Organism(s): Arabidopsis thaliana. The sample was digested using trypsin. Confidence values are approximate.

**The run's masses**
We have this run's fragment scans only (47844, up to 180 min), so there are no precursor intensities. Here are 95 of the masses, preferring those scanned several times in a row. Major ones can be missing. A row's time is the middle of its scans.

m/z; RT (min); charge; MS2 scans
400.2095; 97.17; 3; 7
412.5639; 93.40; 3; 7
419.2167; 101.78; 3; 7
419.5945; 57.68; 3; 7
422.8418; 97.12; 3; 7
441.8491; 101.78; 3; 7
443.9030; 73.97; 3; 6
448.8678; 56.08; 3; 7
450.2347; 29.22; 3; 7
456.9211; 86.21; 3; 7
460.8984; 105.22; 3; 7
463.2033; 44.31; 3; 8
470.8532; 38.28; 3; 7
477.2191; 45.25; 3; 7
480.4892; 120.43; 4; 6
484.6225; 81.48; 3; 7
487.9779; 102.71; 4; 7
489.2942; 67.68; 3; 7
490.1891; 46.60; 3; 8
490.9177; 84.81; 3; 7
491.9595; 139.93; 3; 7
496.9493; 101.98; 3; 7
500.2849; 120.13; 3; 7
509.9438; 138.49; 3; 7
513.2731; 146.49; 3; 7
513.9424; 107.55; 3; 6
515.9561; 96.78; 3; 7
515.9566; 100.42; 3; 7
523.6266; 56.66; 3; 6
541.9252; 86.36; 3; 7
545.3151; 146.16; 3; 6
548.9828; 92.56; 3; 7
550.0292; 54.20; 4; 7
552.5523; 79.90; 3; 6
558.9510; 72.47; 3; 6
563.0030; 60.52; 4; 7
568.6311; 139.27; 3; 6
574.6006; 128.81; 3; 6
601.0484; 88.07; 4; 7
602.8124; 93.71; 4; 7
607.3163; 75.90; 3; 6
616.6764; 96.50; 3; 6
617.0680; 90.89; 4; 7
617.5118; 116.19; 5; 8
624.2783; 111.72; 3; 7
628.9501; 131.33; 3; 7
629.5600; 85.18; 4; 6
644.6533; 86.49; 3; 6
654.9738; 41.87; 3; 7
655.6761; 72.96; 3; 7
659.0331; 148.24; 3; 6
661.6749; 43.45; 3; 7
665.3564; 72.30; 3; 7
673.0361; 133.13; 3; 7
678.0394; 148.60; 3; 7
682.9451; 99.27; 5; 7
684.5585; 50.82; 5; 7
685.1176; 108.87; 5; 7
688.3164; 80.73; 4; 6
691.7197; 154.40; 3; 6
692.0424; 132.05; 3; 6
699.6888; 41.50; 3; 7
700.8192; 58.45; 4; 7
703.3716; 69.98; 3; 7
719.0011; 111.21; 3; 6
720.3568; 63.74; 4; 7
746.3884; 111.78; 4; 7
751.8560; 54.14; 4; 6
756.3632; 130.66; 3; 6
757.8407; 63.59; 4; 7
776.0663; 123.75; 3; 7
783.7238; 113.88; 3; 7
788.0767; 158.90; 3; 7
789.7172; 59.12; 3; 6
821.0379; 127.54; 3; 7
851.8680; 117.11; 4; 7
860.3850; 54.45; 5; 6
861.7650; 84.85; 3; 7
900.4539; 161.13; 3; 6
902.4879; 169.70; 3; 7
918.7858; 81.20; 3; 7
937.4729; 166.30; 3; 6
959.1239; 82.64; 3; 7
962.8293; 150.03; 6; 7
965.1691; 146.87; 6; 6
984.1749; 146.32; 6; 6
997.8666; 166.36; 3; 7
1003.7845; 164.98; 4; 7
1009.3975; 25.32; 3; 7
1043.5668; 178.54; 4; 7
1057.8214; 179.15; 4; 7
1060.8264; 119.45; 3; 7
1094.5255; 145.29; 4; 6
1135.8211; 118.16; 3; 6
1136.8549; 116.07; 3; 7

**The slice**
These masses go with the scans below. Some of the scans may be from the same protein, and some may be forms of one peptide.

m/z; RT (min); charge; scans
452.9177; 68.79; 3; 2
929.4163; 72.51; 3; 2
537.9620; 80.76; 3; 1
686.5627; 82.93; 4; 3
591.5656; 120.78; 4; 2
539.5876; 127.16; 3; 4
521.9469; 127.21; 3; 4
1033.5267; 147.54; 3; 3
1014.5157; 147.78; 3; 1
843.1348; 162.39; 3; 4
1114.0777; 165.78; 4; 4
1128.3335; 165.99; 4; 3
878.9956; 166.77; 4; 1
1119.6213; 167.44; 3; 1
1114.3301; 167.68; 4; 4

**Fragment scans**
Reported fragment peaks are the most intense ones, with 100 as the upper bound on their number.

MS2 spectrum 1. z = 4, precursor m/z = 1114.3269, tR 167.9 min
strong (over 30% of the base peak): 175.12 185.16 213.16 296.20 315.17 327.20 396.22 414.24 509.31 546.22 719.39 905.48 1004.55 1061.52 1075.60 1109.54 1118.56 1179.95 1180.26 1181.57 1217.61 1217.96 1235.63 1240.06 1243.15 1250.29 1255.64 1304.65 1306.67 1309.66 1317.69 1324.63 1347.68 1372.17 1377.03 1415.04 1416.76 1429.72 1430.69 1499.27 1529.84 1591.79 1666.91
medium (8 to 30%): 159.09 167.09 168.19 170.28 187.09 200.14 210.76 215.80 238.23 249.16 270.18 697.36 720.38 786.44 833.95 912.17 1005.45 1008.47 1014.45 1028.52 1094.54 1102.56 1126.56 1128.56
Assignments: 175.12: y1; 185.16: a2; 213.16: b2; 270.18: internal-LGV; 315.17: internal-NSI; 327.20: b3; 396.22: b4-H2O; 414.24: b4; 509.31: b5-H2O; 719.39: y6; 786.44: b7-NH3; 833.95: y15++; 905.48: y8; 1004.55: y9; 1061.52: y28+++; 1075.60: y10; 1094.54: y29+++; 1180.26: y32+++; 1217.96: y33+++; 1255.64: y34+++; 1306.67: y23-NH3++; 1317.69: y12; 1347.68: y36+++; 1416.76: y13; 1529.84: y14; 1591.79: y28++; 1666.91: y15
Best candidate: LVNSIYILGVTVADHDN(deam)SINVFEC(cam)IHIVNQAVSVIVTAC(cam)R 25% / LVNSIYILGVTVADHDNSIN(deam)VFEC(cam)IHIVNQAVSVIVTAC(cam)R 25% / LVNSIYILGVTVADHDNSINVFEC(cam)IHIVNQAVSVIVTAC(cam)R via the M+1 peak 25%
From: hypothetical protein (AXX17_At5g56720, A0A178UDG0), if the peptide is right

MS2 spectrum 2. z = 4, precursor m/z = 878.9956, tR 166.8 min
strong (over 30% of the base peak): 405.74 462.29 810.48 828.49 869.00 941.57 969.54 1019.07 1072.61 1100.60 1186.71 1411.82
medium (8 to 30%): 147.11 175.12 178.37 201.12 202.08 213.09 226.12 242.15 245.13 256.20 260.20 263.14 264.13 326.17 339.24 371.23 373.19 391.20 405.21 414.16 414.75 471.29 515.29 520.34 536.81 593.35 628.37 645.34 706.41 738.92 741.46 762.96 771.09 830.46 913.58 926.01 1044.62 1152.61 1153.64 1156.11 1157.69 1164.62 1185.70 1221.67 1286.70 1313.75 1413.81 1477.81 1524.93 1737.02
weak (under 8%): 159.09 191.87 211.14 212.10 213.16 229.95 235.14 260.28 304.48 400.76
Assignments: 147.11: y1; 201.12: internal-IS; 202.08: internal-SN; 211.14: internal-LP; 212.10: internal-NP; 213.09: internal-PD; 226.12: internal-PQ; 235.14: internal-YV-CO; 242.15: internal-IQ; 245.13: internal-LM; 260.20: y2; 263.14: internal-YV; 326.17: internal-PDL; 371.23: b7++; 373.19: internal-MIQ; 405.21: internal-IQY; 405.74: b8-H2O++; 414.16: internal-SNPD; 414.75: b8++; 462.29: b9-H2O++; 471.29: b9++; 515.29: b5; 520.34: y4; 536.81: b10++; 593.35: b11++; 628.37: b6; 706.41: y12++; 738.92: b13++; 741.46: b7; 762.96: y13++; 810.48: b8-H2O; 828.49: b8; 869.00: y15++; 913.58: a9; 926.01: y16++; 941.57: b9; 969.54: y17++; 1019.07: y18++; 1044.62: a10; 1072.61: b10; 1100.60: y19++; 1156.11: y20-NH3++; 1164.62: y20++; 1185.70: b11; 1186.71: y10; 1286.70: y22++; 1313.75: b12; 1411.82: y12; 1524.93: y13; 1737.02: y15
Best candidate: RISGTLLSLMIQYVSNPDLPQPLKNVDFILK 99%
From: hypothetical protein (AXX17_At5g56720, A0A178UDG0)

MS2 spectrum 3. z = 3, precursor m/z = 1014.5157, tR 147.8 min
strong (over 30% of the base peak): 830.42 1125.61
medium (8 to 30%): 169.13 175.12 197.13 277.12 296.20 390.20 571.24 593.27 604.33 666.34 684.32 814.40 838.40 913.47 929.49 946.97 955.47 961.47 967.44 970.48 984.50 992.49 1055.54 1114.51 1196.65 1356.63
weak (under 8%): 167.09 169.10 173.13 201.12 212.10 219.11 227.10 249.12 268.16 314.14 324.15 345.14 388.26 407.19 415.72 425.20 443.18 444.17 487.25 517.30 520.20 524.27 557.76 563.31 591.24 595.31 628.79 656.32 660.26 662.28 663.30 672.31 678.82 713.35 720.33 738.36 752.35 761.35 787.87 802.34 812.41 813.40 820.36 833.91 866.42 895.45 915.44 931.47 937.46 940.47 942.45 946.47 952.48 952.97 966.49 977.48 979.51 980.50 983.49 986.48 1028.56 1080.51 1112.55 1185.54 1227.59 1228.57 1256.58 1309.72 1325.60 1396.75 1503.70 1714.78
Assignments: 169.10: internal-AP; 169.13: internal-PV-CO; 173.13: internal-TV-CO; 197.13: internal-PV; 201.12: internal-TV; 219.11: internal-FA; 227.10: internal-PE; 249.12: a2; 268.16: internal-APV; 277.12: b2; 296.20: internal-PVV; 314.14: internal-PES; 324.15: internal-PPE; 345.14: internal-SEQ; 388.26: y3; 390.20: b3; 415.72: y7++; 425.20: internal-PPET; 443.18: internal-PESE; 487.25: b4; 517.30: y4; 524.27: internal-PPETV; 563.31: y10++; 571.24: internal-PESEQ; 595.31: internal-PPETVA; 604.33: y5; 684.32: internal-PESEQL; 713.35: b6; 812.41: y7-H2O; 813.40: y7-NH3; 814.40: b7; 830.42: y7; 895.45: b8-H2O; 913.47: b8; 929.49: y8; 966.49: b9-H2O; 984.50: b9; 1028.56: y9; 1055.54: b10; 1112.55: b11; 1125.61: y10; 1196.65: y11; 1227.59: b12; 1309.72: y12; 1356.63: b13; 1503.70: b14; 1714.78: b17-H2O
Best candidate: FELPPETVAAGDEFAASLAPVVPESEQLK 99%
From: hypothetical protein (AXX17_At5g56720, A0A178UDG0)

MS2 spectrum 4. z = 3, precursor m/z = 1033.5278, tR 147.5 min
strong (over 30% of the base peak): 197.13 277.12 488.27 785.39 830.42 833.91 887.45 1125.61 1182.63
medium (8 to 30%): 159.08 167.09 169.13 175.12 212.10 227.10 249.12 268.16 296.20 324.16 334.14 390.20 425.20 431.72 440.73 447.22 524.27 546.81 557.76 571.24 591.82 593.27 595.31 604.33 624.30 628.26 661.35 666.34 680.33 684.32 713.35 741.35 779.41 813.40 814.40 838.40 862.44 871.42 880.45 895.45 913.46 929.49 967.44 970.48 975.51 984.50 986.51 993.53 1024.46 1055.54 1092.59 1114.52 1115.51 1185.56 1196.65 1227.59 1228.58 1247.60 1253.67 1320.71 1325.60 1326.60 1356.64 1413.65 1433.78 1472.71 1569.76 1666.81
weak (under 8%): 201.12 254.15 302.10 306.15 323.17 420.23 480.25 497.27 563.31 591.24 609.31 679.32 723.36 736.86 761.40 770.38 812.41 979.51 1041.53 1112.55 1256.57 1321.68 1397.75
Assignments: -
Best candidate: no peptide assigned

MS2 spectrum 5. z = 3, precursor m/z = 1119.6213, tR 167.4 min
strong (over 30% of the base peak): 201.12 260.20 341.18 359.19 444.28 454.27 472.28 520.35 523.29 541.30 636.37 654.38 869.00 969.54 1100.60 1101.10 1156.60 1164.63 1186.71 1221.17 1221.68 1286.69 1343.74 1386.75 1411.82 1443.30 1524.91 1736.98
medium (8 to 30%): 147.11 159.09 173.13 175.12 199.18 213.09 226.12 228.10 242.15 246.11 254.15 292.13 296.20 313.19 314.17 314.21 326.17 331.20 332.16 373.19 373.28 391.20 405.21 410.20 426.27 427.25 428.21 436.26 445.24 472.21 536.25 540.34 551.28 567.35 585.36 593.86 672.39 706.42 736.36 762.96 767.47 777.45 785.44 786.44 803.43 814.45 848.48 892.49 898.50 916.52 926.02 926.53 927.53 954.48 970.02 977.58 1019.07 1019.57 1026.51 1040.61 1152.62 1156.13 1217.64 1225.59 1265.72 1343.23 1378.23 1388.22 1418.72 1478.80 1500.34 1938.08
Against scan 2, the neutral mass is about 156.11 Da lighter. Shared peaks include that scan's y13++, y15++, y16++, y17++, y18++, y19++, y20++ and y22++. Moved by the same mass: scan 2's b7 to 585.36 (b6 here), b8 to 672.39 (b7 here), b10 to 916.52 (b9 here).
Assignments: 147.11: y1; 173.13: a2; 201.12: b2; 213.09: internal-PD; 226.12: internal-PQ; 228.10: internal-SGT-H2O; 242.15: internal-IQ; 246.11: internal-SGT; 260.20: y2; 292.13: internal-QY; 296.20: internal-LLS-H2O; 314.21: internal-LLS; 326.17: internal-PDL; 331.20: a4; 332.16: internal-SLM; 341.18: b4-H2O; 359.19: b4; 373.19: internal-MIQ; 373.28: y3; 391.20: internal-QYV; 405.21: internal-IQY; 436.26: internal-LPQP; 444.28: a5; 454.27: b5-H2O; 472.28: b5; 520.35: y4; 536.25: internal-MIQY; 551.28: internal-PDLPQ; 567.35: b6-H2O; 585.36: b6; 593.86: y10++; 654.38: b7-H2O; 672.39: b7; 706.42: y12++; 762.96: y13++; 767.47: b8-H2O; 848.48: y7; 869.00: y15++; 898.50: b9-H2O; 916.52: b9; 926.02: y16++; 969.54: y17++; 1019.07: y18++; 1019.57: y18++ M+1; 1100.60: y19++; 1101.10: y19++ M+1; 1156.13: y20-NH3++; 1164.63: y20++; 1186.71: y10; 1221.17: y21++; 1221.68: y21++ M+1; 1286.69: y22++; 1343.23: y23++; 1378.23: y24-NH3++; 1386.75: y24++; 1411.82: y12; 1443.30: y25++; 1524.91: y13; 1736.98: y15; 1938.08: y17
Best candidate: ISGTLLSLMIQYVSNPDLPQPLKNVDFILK 99%
From: hypothetical protein (AXX17_At5g56720, A0A178UDG0)

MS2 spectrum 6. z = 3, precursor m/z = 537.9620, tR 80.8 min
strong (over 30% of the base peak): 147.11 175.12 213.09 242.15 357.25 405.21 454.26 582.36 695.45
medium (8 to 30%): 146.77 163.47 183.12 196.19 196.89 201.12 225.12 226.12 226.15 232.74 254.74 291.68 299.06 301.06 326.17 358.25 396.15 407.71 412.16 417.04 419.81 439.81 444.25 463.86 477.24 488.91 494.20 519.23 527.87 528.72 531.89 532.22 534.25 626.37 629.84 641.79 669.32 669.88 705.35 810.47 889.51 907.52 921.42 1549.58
Assignments: 147.11: y1; 213.09: internal-PD; 225.12: b2-NH3; 226.12: internal-PQ; 242.15: b2; 291.68: y5++; 357.25: y3; 405.21: b3; 454.26: y8++; 582.36: y5; 695.45: y6; 705.35: b6; 810.47: y7; 889.51: y8-H2O; 907.52: y8
Best candidate: IQYVSNPDLPQPLK 99%
From: hypothetical protein (AXX17_At5g56720, A0A178UDG0)

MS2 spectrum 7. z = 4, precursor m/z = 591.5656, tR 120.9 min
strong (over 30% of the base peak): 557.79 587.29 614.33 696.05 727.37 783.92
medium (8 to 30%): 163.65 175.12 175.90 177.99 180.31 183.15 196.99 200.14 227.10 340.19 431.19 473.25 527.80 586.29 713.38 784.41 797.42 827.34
Assignments: 175.12: y1; 227.10: internal-PE; 340.19: internal-IPE; 473.25: y5; 557.79: b8++; 587.29: y6; 614.33: b9++; 727.37: b11++; 783.92: b12++; 797.42: y8
Best candidate: TDRE(cam)LKWQIPEIPLNGSPGR 15% / TD(cam)RELKWQIPEIPLNGSPGR 5% / (cam)-TDRELKWQIPEIPLNGSPGR 5%
From: hypothetical protein (AXX17_At5g56720, A0A178UDG0), if the peptide is right

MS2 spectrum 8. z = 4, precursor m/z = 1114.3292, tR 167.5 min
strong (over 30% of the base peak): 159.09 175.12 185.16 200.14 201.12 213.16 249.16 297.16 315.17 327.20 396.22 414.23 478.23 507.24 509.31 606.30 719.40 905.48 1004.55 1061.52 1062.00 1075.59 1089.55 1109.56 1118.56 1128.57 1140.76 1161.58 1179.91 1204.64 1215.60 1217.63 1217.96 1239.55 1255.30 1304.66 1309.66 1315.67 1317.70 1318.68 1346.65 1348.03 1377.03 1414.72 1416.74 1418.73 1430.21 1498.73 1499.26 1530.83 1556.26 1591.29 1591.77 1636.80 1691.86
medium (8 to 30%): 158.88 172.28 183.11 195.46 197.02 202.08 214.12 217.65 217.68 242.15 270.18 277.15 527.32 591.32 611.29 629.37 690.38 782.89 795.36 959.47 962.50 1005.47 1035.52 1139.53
Assignments: 175.12: y1; 183.11: internal-SI-H2O; 185.16: a2; 201.12: internal-SI; 202.08: internal-NS; 213.16: b2; 214.12: internal-VN; 249.16: internal-IY-CO; 270.18: internal-LGV; 277.15: internal-IY; 297.16: internal-NSI-H2O; 315.17: internal-NSI; 327.20: b3; 396.22: b4-H2O; 414.23: b4; 478.23: internal-NSIY; 507.24: y4; 509.31: b5-H2O; 527.32: b5; 606.30: y5; 690.38: b6; 719.40: y6; 905.48: y8; 962.50: y17-NH3++; 1004.55: y9; 1035.52: y18++; 1061.52: y28+++; 1075.59: y10; 1204.64: y11; 1215.60: y21++; 1217.96: y33+++; 1315.67: y23++; 1318.68: y12; 1414.72: y38+++; 1430.21: y25++; 1498.73: y26++; 1530.83: y14; 1556.26: y27++; 1591.77: y28++; 1691.86: y30++
Best candidate: LVNSIYILGVTVADHDNSINVFEC(cam)IHIVNQ(deam)AVSVIVTAC(cam)R 75% / LVNSIYILGVTVADHDNSINVFEC(cam)IHIVN(deam)QAVSVIVTAC(cam)R 15%
From: hypothetical protein (AXX17_At5g56720, A0A178UDG0)

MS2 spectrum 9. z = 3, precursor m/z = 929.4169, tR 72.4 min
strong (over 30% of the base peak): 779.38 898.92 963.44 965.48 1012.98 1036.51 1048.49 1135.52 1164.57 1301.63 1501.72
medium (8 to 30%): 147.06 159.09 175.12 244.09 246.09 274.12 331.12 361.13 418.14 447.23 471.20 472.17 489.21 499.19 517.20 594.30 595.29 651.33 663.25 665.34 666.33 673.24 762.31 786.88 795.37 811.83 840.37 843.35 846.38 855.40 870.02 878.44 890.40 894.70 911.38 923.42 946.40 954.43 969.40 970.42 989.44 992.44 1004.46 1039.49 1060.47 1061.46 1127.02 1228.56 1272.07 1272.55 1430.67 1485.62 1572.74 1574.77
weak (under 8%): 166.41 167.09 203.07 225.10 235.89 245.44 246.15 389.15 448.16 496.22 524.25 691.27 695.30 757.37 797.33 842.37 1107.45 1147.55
Assignments: -
Best candidate: unassigned

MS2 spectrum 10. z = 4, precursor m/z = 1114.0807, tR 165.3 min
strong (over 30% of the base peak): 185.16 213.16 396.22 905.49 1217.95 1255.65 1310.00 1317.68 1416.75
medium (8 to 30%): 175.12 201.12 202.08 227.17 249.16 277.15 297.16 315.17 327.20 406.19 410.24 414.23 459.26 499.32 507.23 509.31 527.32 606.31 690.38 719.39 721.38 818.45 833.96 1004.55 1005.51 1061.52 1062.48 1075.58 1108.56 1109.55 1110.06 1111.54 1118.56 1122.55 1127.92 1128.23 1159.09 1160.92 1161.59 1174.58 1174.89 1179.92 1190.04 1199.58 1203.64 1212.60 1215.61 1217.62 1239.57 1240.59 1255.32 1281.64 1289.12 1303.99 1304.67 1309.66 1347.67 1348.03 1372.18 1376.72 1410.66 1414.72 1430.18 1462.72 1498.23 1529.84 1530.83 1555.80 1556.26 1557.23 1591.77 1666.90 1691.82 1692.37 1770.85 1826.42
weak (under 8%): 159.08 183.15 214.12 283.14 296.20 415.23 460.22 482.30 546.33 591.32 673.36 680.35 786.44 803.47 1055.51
Assignments: 175.12: y1; 185.16: a2; 201.12: internal-SI; 202.08: internal-NS; 213.16: b2; 214.12: internal-VN; 227.17: internal-IL; 249.16: internal-IY-CO; 277.15: internal-IY; 297.16: internal-NSI-H2O; 315.17: internal-NSI; 327.20: b3; 396.22: b4-H2O; 406.19: y3; 414.23: b4; 499.32: a5; 507.23: y4; 509.31: b5-H2O; 527.32: b5; 606.31: y5; 673.36: b6-NH3; 690.38: b6; 719.39: y6; 786.44: b7-NH3; 803.47: b7; 818.45: y7; 833.96: y15++; 905.49: y8; 1004.55: y9; 1075.58: y10; 1108.56: y19++; 1160.92: y31+++; 1179.92: y32+++; 1203.64: y11; 1212.60: b33+++; 1217.62: y33+++; 1217.95: y33+++ M+1; 1255.32: y34+++; 1309.66: y35+++; 1310.00: y35+++ M+1; 1317.68: y12; 1416.75: y13; 1462.72: b26++; 1498.23: y26++; 1529.84: y14; 1530.83: y14 M+1; 1666.90: y15
Best candidate: LVNSIYILGVTVADHDNSINVFEC(cam)IHIVNQAVSVIVTAC(cam)R 99%
From: hypothetical protein (AXX17_At5g56720, A0A178UDG0)

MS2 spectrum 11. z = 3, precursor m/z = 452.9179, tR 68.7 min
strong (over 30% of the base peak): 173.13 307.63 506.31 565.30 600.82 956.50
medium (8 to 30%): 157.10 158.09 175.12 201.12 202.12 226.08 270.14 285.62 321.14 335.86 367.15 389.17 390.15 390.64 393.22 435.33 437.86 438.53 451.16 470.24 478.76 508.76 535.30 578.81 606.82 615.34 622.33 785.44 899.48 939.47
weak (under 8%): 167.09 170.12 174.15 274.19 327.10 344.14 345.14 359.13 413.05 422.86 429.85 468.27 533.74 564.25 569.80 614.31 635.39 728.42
Assignments: 158.09: y1-NH3; 173.13: a2; 175.12: y1; 201.12: b2; 270.14: b3-H2O; 274.19: y2; 393.22: y6++; 468.27: y3; 470.24: y8-NH3++; 478.76: y8++; 535.30: y9++; 569.80: y10-H2O++; 578.81: y10++; 615.34: y4; 622.33: y11++; 728.42: y5; 785.44: y6; 899.48: y7; 939.47: y8-NH3; 956.50: y8
Best candidate: ISSLGNGLFH(cam)VR 90%
From: hypothetical protein (AXX17_At5g56720, A0A178UDG0)

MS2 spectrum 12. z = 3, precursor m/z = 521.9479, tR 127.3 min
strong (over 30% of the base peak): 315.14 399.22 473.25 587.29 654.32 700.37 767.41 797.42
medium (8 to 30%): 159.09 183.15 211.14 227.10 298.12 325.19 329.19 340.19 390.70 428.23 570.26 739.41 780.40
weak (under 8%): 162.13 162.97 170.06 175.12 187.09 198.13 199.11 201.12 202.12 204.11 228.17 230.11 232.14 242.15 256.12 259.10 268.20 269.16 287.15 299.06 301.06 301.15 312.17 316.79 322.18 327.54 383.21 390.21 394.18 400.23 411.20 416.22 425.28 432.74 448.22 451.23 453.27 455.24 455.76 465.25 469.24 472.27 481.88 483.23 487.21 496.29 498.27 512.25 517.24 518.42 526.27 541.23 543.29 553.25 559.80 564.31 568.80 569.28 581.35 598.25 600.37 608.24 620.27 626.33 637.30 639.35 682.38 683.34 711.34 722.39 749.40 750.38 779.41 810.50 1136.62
Assignments: 159.09: imm. W; 175.12: y1; 183.15: internal-IP-CO; 199.11: internal-PE-CO; 211.14: internal-IP; 227.10: internal-PE; 232.14: y2; 242.15: internal-QI; 259.10: internal-NGS; 287.15: a2; 298.12: b2-NH3; 312.17: y3-NH3; 315.14: b2; 325.19: internal-PLN; 329.19: y3; 340.19: internal-IPE; 390.21: y8-H2O++; 390.70: y8-NH3++; 399.22: y8++; 411.20: b3-NH3; 416.22: y4; 428.23: b3; 453.27: internal-IPEI; 455.24: y5-H2O; 455.76: y9++; 473.25: y5; 559.80: y11-H2O++; 568.80: y11++; 569.28: y6-H2O; 570.26: y6-NH3; 587.29: y6; 626.33: a5; 637.30: b5-NH3; 654.32: b5; 683.34: y7-NH3; 700.37: y7; 739.41: a6; 749.40: b6-H2O; 750.38: b6-NH3; 767.41: b6; 779.41: y8-H2O; 780.40: y8-NH3; 797.42: y8
Best candidate: WQIPEIPLNGSPGR 99%
From: hypothetical protein (AXX17_At5g56720, A0A178UDG0)

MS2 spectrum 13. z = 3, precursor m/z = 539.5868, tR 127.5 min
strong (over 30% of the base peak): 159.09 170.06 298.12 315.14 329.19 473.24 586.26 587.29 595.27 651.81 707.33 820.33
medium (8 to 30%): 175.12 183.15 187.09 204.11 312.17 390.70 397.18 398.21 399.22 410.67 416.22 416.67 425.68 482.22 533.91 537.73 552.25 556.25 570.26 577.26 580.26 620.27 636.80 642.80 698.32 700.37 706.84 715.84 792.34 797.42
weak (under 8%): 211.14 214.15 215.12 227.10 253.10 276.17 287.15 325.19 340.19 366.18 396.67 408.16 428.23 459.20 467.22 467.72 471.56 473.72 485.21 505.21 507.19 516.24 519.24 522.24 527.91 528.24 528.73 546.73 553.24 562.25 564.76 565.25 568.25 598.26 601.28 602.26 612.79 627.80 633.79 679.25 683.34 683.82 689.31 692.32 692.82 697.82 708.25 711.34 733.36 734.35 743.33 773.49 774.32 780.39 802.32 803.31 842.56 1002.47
Compared with scan 12, this peptide measures about 52.92 Da heavier. Recurring here: scan 12's y1, y3, y4, y5, y6, y7, y8 and y8++. Shifted by that mass, divided by the ion's charge: scan 12's b6 to 820.33, y11++ to 595.27.
Assignments: 159.09: imm. W; 175.12: y1; 183.15: internal-IP-CO; 211.14: internal-IP; 215.12: y2-NH3; 287.15: a2; 298.12: b2-NH3; 312.17: y3-NH3; 315.14: b2; 325.19: internal-PLN; 329.19: y3; 390.70: y8-NH3++; 397.18: y11+++; 398.21: y4-H2O; 399.22: y8++; 416.22: y4; 428.23: b3; 473.24: y5; 533.91: prec-NH3+++; 537.73: y10-H2O++; 546.73: y10++; 570.26: y6-NH3; 586.26: y11-H2O++; 587.29: y6; 595.27: y11++; 642.80: y12-H2O++; 651.81: y12++; 683.34: y7-NH3; 700.37: y7; 706.84: y13-H2O++; 707.33: y13-NH3++; 715.84: y13++; 780.39: y8-NH3; 797.42: y8; 802.32: b6-H2O; 820.33: b6
Best candidate: WQIPEIPLNGSPGR, carrying an iron(III) ion in place of three protons (+52.911 Da) at an undetermined site 90%
From: hypothetical protein (AXX17_At5g56720, A0A178UDG0)

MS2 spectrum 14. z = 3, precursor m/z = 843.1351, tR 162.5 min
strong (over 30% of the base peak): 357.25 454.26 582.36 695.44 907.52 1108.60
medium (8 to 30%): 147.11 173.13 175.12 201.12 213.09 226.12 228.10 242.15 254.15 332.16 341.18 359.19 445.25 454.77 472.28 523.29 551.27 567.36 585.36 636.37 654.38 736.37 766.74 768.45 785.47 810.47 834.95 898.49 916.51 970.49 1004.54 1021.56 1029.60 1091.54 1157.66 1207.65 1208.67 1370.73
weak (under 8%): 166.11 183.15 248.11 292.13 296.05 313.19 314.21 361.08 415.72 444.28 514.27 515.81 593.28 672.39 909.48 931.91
Compared with scan 5, the neutral mass is about 829.46 Da lighter. The peaks in common include that scan's b2, b4, b5, b6, b7, b9 and y1. Moved by the same mass, divided by the ion's charge: that scan's y10 to 357.25 (y3 here), y12 to 582.36 (y5 here), y13 to 695.44 (y6 here), y15 to 907.52 (y8 here), y15++ to 454.26 (y8++ here).
Assignments: 147.11: y1; 173.13: a2; 201.12: b2; 213.09: internal-PD; 226.12: internal-PQ; 242.15: internal-IQ; 292.13: internal-QY; 314.21: internal-LLS; 332.16: internal-SLM; 341.18: b4-H2O; 357.25: y3; 359.19: b4; 445.25: internal-LSLM; 454.26: y8++; 472.28: b5; 582.36: y5; 585.36: b6; 654.38: b7-H2O; 672.39: b7; 695.44: y6; 785.47: b8; 810.47: y7; 898.49: b9-H2O; 907.52: y8; 916.51: b9; 1004.54: y9-NH3; 1021.56: y9; 1029.60: b10; 1108.60: y10; 1157.66: b11; 1207.65: y11; 1370.73: y12
Best candidate: ISGTLLSLMIQYVSNPDLPQPLK 99%
From: hypothetical protein (AXX17_At5g56720, A0A178UDG0)

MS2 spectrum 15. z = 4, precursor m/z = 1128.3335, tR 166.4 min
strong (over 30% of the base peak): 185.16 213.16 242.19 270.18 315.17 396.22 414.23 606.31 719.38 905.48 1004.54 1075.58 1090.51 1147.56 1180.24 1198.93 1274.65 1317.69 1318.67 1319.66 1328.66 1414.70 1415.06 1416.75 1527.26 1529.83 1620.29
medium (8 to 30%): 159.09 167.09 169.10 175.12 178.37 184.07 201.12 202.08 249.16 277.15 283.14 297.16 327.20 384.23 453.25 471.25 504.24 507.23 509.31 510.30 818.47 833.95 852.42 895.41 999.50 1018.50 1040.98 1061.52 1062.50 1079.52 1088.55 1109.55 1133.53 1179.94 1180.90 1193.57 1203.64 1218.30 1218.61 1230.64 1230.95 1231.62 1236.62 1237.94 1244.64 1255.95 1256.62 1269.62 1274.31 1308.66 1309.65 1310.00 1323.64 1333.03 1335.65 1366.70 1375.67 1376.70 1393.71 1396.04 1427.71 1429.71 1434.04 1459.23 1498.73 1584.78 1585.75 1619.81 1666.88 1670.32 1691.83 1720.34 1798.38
Compared with scan 10, the neutral mass is about 57.01 Da heavier. The peaks in common include that scan's y9, y10, y11, y12, y13, y14, y15 and y15++. Moved by the same mass, divided by the ion's charge: that scan's b33+++ to 1231.62, y31+++ to 1179.94, y32+++ to 1198.93, y33+++ to 1236.62, y34+++ to 1274.31.
Assignments: 175.12: y1; 185.16: a2; 213.16: b2; 270.18: internal-LGV; 297.16: internal-NSI-H2O; 315.17: internal-NSI; 327.20: b3; 396.22: b4-H2O; 414.23: b4; 453.25: y8++; 507.23: y4; 509.31: b5-H2O; 510.30: b5-NH3; 606.31: y5; 719.38: y6; 818.47: y7; 833.95: y15++; 905.48: y8; 1004.54: y9; 1075.58: y10; 1179.94: y31+++; 1198.93: y32+++; 1203.64: y11; 1231.62: b33+++; 1236.62: y33+++; 1274.31: y34+++; 1274.65: y34+++ M+1; 1317.69: y12; 1328.66: y35+++; 1416.75: y13; 1429.71: y25++; 1529.83: y14; 1619.81: y28++; 1666.88: y15
Best candidate: LVNSIYILGVTVADH(cam)DNSINVFEC(cam)IHIVNQAVSVIVTAC(cam)R 60% / LVNSIYILGVTVAD(cam)HDNSINVFEC(cam)IHIVNQAVSVIVTAC(cam)R 5%
From: hypothetical protein (AXX17_At5g56720, A0A178UDG0), if the peptide is right

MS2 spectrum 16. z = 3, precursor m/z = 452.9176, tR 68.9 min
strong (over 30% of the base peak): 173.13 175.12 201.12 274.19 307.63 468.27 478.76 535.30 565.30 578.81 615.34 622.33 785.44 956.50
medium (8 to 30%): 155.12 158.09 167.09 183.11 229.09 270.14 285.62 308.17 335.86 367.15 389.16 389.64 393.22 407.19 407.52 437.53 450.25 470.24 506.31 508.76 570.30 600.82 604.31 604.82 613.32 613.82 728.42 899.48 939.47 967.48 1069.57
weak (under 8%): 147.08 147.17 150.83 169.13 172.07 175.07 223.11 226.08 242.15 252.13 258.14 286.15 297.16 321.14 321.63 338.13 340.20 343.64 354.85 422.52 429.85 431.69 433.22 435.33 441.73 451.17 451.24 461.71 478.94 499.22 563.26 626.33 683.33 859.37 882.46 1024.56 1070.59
The same precursor as scan 11 and at about the same time. Recurring here: that scan's y6, y6++, y7, y8, y8++, y9++, y10++ and y11++.
Assignments: 147.08: internal-SS-CO; 158.09: y1-NH3; 172.07: internal-GN; 173.13: a2; 175.07: internal-SS; 175.12: y1; 183.11: b2-H2O; 201.12: b2; 229.09: internal-GNG; 258.14: internal-SLG; 270.14: b3-H2O; 274.19: y2; 308.17: y4++; 393.22: y6++; 441.73: y7-NH3++; 450.25: y7++; 451.24: y3-NH3; 468.27: y3; 470.24: y8-NH3++; 478.76: y8++; 535.30: y9++; 570.30: y10-NH3++; 578.81: y10++; 613.32: y11-H2O++; 613.82: y11-NH3++; 615.34: y4; 622.33: y11++; 728.42: y5; 785.44: y6; 882.46: y7-NH3; 899.48: y7; 939.47: y8-NH3; 956.50: y8
Best candidate: ISSLGNGLFH(cam)VR 90%
From: hypothetical protein (AXX17_At5g56720, A0A178UDG0)

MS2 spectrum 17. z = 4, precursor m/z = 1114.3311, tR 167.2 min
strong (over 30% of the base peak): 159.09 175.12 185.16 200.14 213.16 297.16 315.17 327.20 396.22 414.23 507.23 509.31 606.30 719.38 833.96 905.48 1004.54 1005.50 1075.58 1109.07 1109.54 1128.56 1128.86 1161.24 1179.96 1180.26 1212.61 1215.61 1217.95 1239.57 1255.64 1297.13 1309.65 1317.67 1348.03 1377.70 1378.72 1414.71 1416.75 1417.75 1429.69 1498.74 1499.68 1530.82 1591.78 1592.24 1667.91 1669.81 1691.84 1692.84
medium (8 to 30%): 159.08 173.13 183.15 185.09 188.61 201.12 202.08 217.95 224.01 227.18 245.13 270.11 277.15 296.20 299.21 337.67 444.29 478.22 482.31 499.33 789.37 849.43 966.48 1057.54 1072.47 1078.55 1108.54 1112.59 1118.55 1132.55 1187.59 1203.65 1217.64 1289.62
Assignments: 173.13: internal-SI-CO; 175.12: y1; 185.16: a2; 201.12: internal-SI; 202.08: internal-NS; 213.16: b2; 227.18: internal-IL; 277.15: internal-IY; 297.16: internal-NSI-H2O; 299.21: a3; 315.17: internal-NSI; 327.20: b3; 396.22: b4-H2O; 414.23: b4; 478.22: internal-NSIY; 507.23: y4; 509.31: b5-H2O; 606.30: y5; 719.38: y6; 833.96: y15++; 905.48: y8; 1004.54: y9; 1075.58: y10; 1161.24: y31+++; 1180.26: y32+++; 1203.65: y11; 1215.61: y21++; 1217.95: y33+++; 1255.64: y34+++; 1317.67: y12; 1414.71: y38+++; 1416.75: y13; 1417.75: y13 M+1; 1498.74: y26++; 1591.78: y28++; 1691.84: y30++
Best candidate: LVNSIYILGVTVADHDNSIN(deam)VFEC(cam)IHIVNQAVSVIVTAC(cam)R 45% / LVNSIYILGVTVADHDNSINVFEC(cam)IHIVN(deam)QAVSVIVTAC(cam)R 10% / LVNSIYILGVTVADHDNSINVFEC(cam)IHIVNQAVSVIVTAC(cam)R via the M+1 peak 10% / LVNSIYILGVTVADHDN(deam)SINVFEC(cam)IHIVNQAVSVIVTAC(cam)R 5%
From: hypothetical protein (AXX17_At5g56720, A0A178UDG0), if the peptide is right

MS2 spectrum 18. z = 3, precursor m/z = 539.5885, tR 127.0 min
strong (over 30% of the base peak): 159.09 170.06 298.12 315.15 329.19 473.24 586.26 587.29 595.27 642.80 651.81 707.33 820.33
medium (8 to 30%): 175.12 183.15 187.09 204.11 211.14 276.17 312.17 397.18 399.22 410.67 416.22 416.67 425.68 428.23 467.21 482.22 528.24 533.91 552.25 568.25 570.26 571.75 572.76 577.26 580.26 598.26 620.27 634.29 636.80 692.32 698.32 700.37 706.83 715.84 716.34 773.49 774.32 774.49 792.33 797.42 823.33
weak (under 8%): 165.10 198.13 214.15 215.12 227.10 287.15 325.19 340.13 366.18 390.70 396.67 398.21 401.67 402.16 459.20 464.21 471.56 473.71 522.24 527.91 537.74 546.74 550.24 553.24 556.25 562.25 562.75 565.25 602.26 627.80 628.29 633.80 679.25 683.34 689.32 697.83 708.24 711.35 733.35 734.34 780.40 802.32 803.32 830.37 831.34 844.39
The same precursor as scan 13 and at about the same time. Shared peaks include scan 13's y7, y8, y8++, y10++, y11++, y11+++, y12++ and y13++.
Assignments: 159.09: imm. W; 165.10: y3++; 175.12: y1; 183.15: internal-IP-CO; 211.14: internal-IP; 215.12: y2-NH3; 287.15: a2; 298.12: b2-NH3; 312.17: y3-NH3; 315.15: b2; 325.19: internal-PLN; 329.19: y3; 390.70: y8-NH3++; 397.18: y11+++; 398.21: y4-H2O; 399.22: y8++; 416.22: y4; 428.23: b3; 473.24: y5; 533.91: prec-NH3+++; 546.74: y10++; 570.26: y6-NH3; 586.26: y11-H2O++; 587.29: y6; 595.27: y11++; 642.80: y12-H2O++; 651.81: y12++; 683.34: y7-NH3; 700.37: y7; 706.83: y13-H2O++; 707.33: y13-NH3++; 715.84: y13++; 716.34: y13++ M+1; 780.40: y8-NH3; 797.42: y8; 820.33: b6
Best candidate: WQIPEIPLNGSPGR with an iron(III) ion in place of three protons (+52.911 Da) (unlocalised) 90%
From: hypothetical protein (AXX17_At5g56720, A0A178UDG0)

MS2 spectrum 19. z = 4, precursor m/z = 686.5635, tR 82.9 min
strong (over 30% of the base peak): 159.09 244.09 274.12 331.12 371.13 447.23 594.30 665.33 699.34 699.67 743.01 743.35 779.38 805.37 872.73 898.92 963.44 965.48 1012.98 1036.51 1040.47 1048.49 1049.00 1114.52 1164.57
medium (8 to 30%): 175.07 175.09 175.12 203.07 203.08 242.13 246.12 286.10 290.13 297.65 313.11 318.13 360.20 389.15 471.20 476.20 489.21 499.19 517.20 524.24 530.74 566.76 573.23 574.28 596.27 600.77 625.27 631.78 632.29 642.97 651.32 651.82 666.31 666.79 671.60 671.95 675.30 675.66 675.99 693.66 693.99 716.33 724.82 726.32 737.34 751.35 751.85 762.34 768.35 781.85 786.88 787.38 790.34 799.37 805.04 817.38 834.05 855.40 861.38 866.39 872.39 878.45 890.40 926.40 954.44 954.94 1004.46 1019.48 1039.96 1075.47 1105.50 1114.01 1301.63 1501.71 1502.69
Assignments: 159.09: imm. W; 175.07: internal-DS-CO; 175.09: internal-MA-CO; 175.12: y1; 203.07: internal-DS; 203.08: internal-MA; 244.09: b3; 246.12: internal-SW-CO; 274.12: internal-SW; 290.13: internal-WM-CO; 297.65: y5++; 313.11: b4-H2O; 318.13: internal-WM; 331.12: b4; 360.20: y3; 447.23: y4; 476.20: internal-SWMA; 489.21: a5; 499.19: b5-H2O; 517.20: b5; 574.28: y11-NH3++; 594.30: y5; 651.32: y12++; 651.82: y12++ M+1; 665.33: y6; 675.66: y19+++; 675.99: y19+++ M+1; 699.34: y20+++; 699.67: y20+++ M+1; 743.01: y21+++; 743.35: y21+++ M+1; 751.35: y14++; 751.85: y14++ M+1; 779.38: y7; 786.88: y15++; 787.38: y15++ M+1; 790.34: b15++; 805.04: y22+++; 805.37: y22+++ M+1; 834.05: y23+++; 855.40: y16++; 872.39: y24+++; 872.73: y24+++ M+1; 878.45: y8; 898.92: y17++; 954.44: y18-H2O++; 954.94: y18-NH3++; 963.44: y18++; 965.48: y9; 1004.46: y19-NH3++; 1012.98: y19++; 1019.48: y10-NH3; 1036.51: y10; 1048.49: y20++; 1049.00: y20++ M+1; 1075.47: b21++; 1105.50: y21-NH3++; 1114.01: y21++; 1114.52: y21++ M+1; 1164.57: y11; 1301.63: y12; 1501.71: y14
Best candidate: GADSWMAVESHAAEHQASVNAFSNAR 99%
From: hypothetical protein (AXX17_At5g56720, A0A178UDG0)

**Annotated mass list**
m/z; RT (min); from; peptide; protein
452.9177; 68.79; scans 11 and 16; ISSLGNGLFH(cam)VR; hypothetical protein (A0A178UDG0)
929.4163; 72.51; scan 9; not assigned; -
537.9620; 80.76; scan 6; IQYVSNPDLPQPLK; hypothetical protein (A0A178UDG0)
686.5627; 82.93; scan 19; GADSWMAVESHAAEHQASVNAFSNAR; hypothetical protein (A0A178UDG0)
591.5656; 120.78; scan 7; TDRE(cam)LKWQIPEIPLNGSPGR (only a guess); hypothetical protein (A0A178UDG0), if the peptide is right
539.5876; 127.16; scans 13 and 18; WQIPEIPLNGSPGR + an iron(III) ion in place of three protons (+52.911 Da) (site open); hypothetical protein (A0A178UDG0)
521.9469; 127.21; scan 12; WQIPEIPLNGSPGR; hypothetical protein (A0A178UDG0)
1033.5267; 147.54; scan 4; not assigned; -
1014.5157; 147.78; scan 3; FELPPETVAAGDEFAASLAPVVPESEQLK; hypothetical protein (A0A178UDG0)
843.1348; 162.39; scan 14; ISGTLLSLMIQYVSNPDLPQPLK; hypothetical protein (A0A178UDG0)
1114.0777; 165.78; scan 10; LVNSIYILGVTVADHDNSINVFEC(cam)IHIVNQAVSVIVTAC(cam)R; hypothetical protein (A0A178UDG0)
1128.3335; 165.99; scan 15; LVNSIYILGVTVADH(cam)DNSINVFEC(cam)IHIVNQAVSVIVTAC(cam)R (uncertain); hypothetical protein (A0A178UDG0), if the peptide is right
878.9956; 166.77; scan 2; RISGTLLSLMIQYVSNPDLPQPLKNVDFILK; hypothetical protein (A0A178UDG0)
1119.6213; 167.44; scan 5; ISGTLLSLMIQYVSNPDLPQPLKNVDFILK; hypothetical protein (A0A178UDG0)
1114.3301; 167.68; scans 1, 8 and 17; LVNSIYILGVTVADHDNSINVFEC(cam)IHIVNQ(deam)AVSVIVTAC(cam)R (site uncertain); hypothetical protein (A0A178UDG0)

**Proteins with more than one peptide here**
- Scans 2, 3, 5, 6, 8, 10, 11, 12, 13, 14, 16, 18 and 19: 9 peptides of hypothetical protein (AXX17_At5g56720, A0A178UDG0). These scans cover residues 109-148, 208-262, 474-485, 516-546 and 571-584 of its 646 residues. Scans 1, 7, 15 and 17 may belong here too.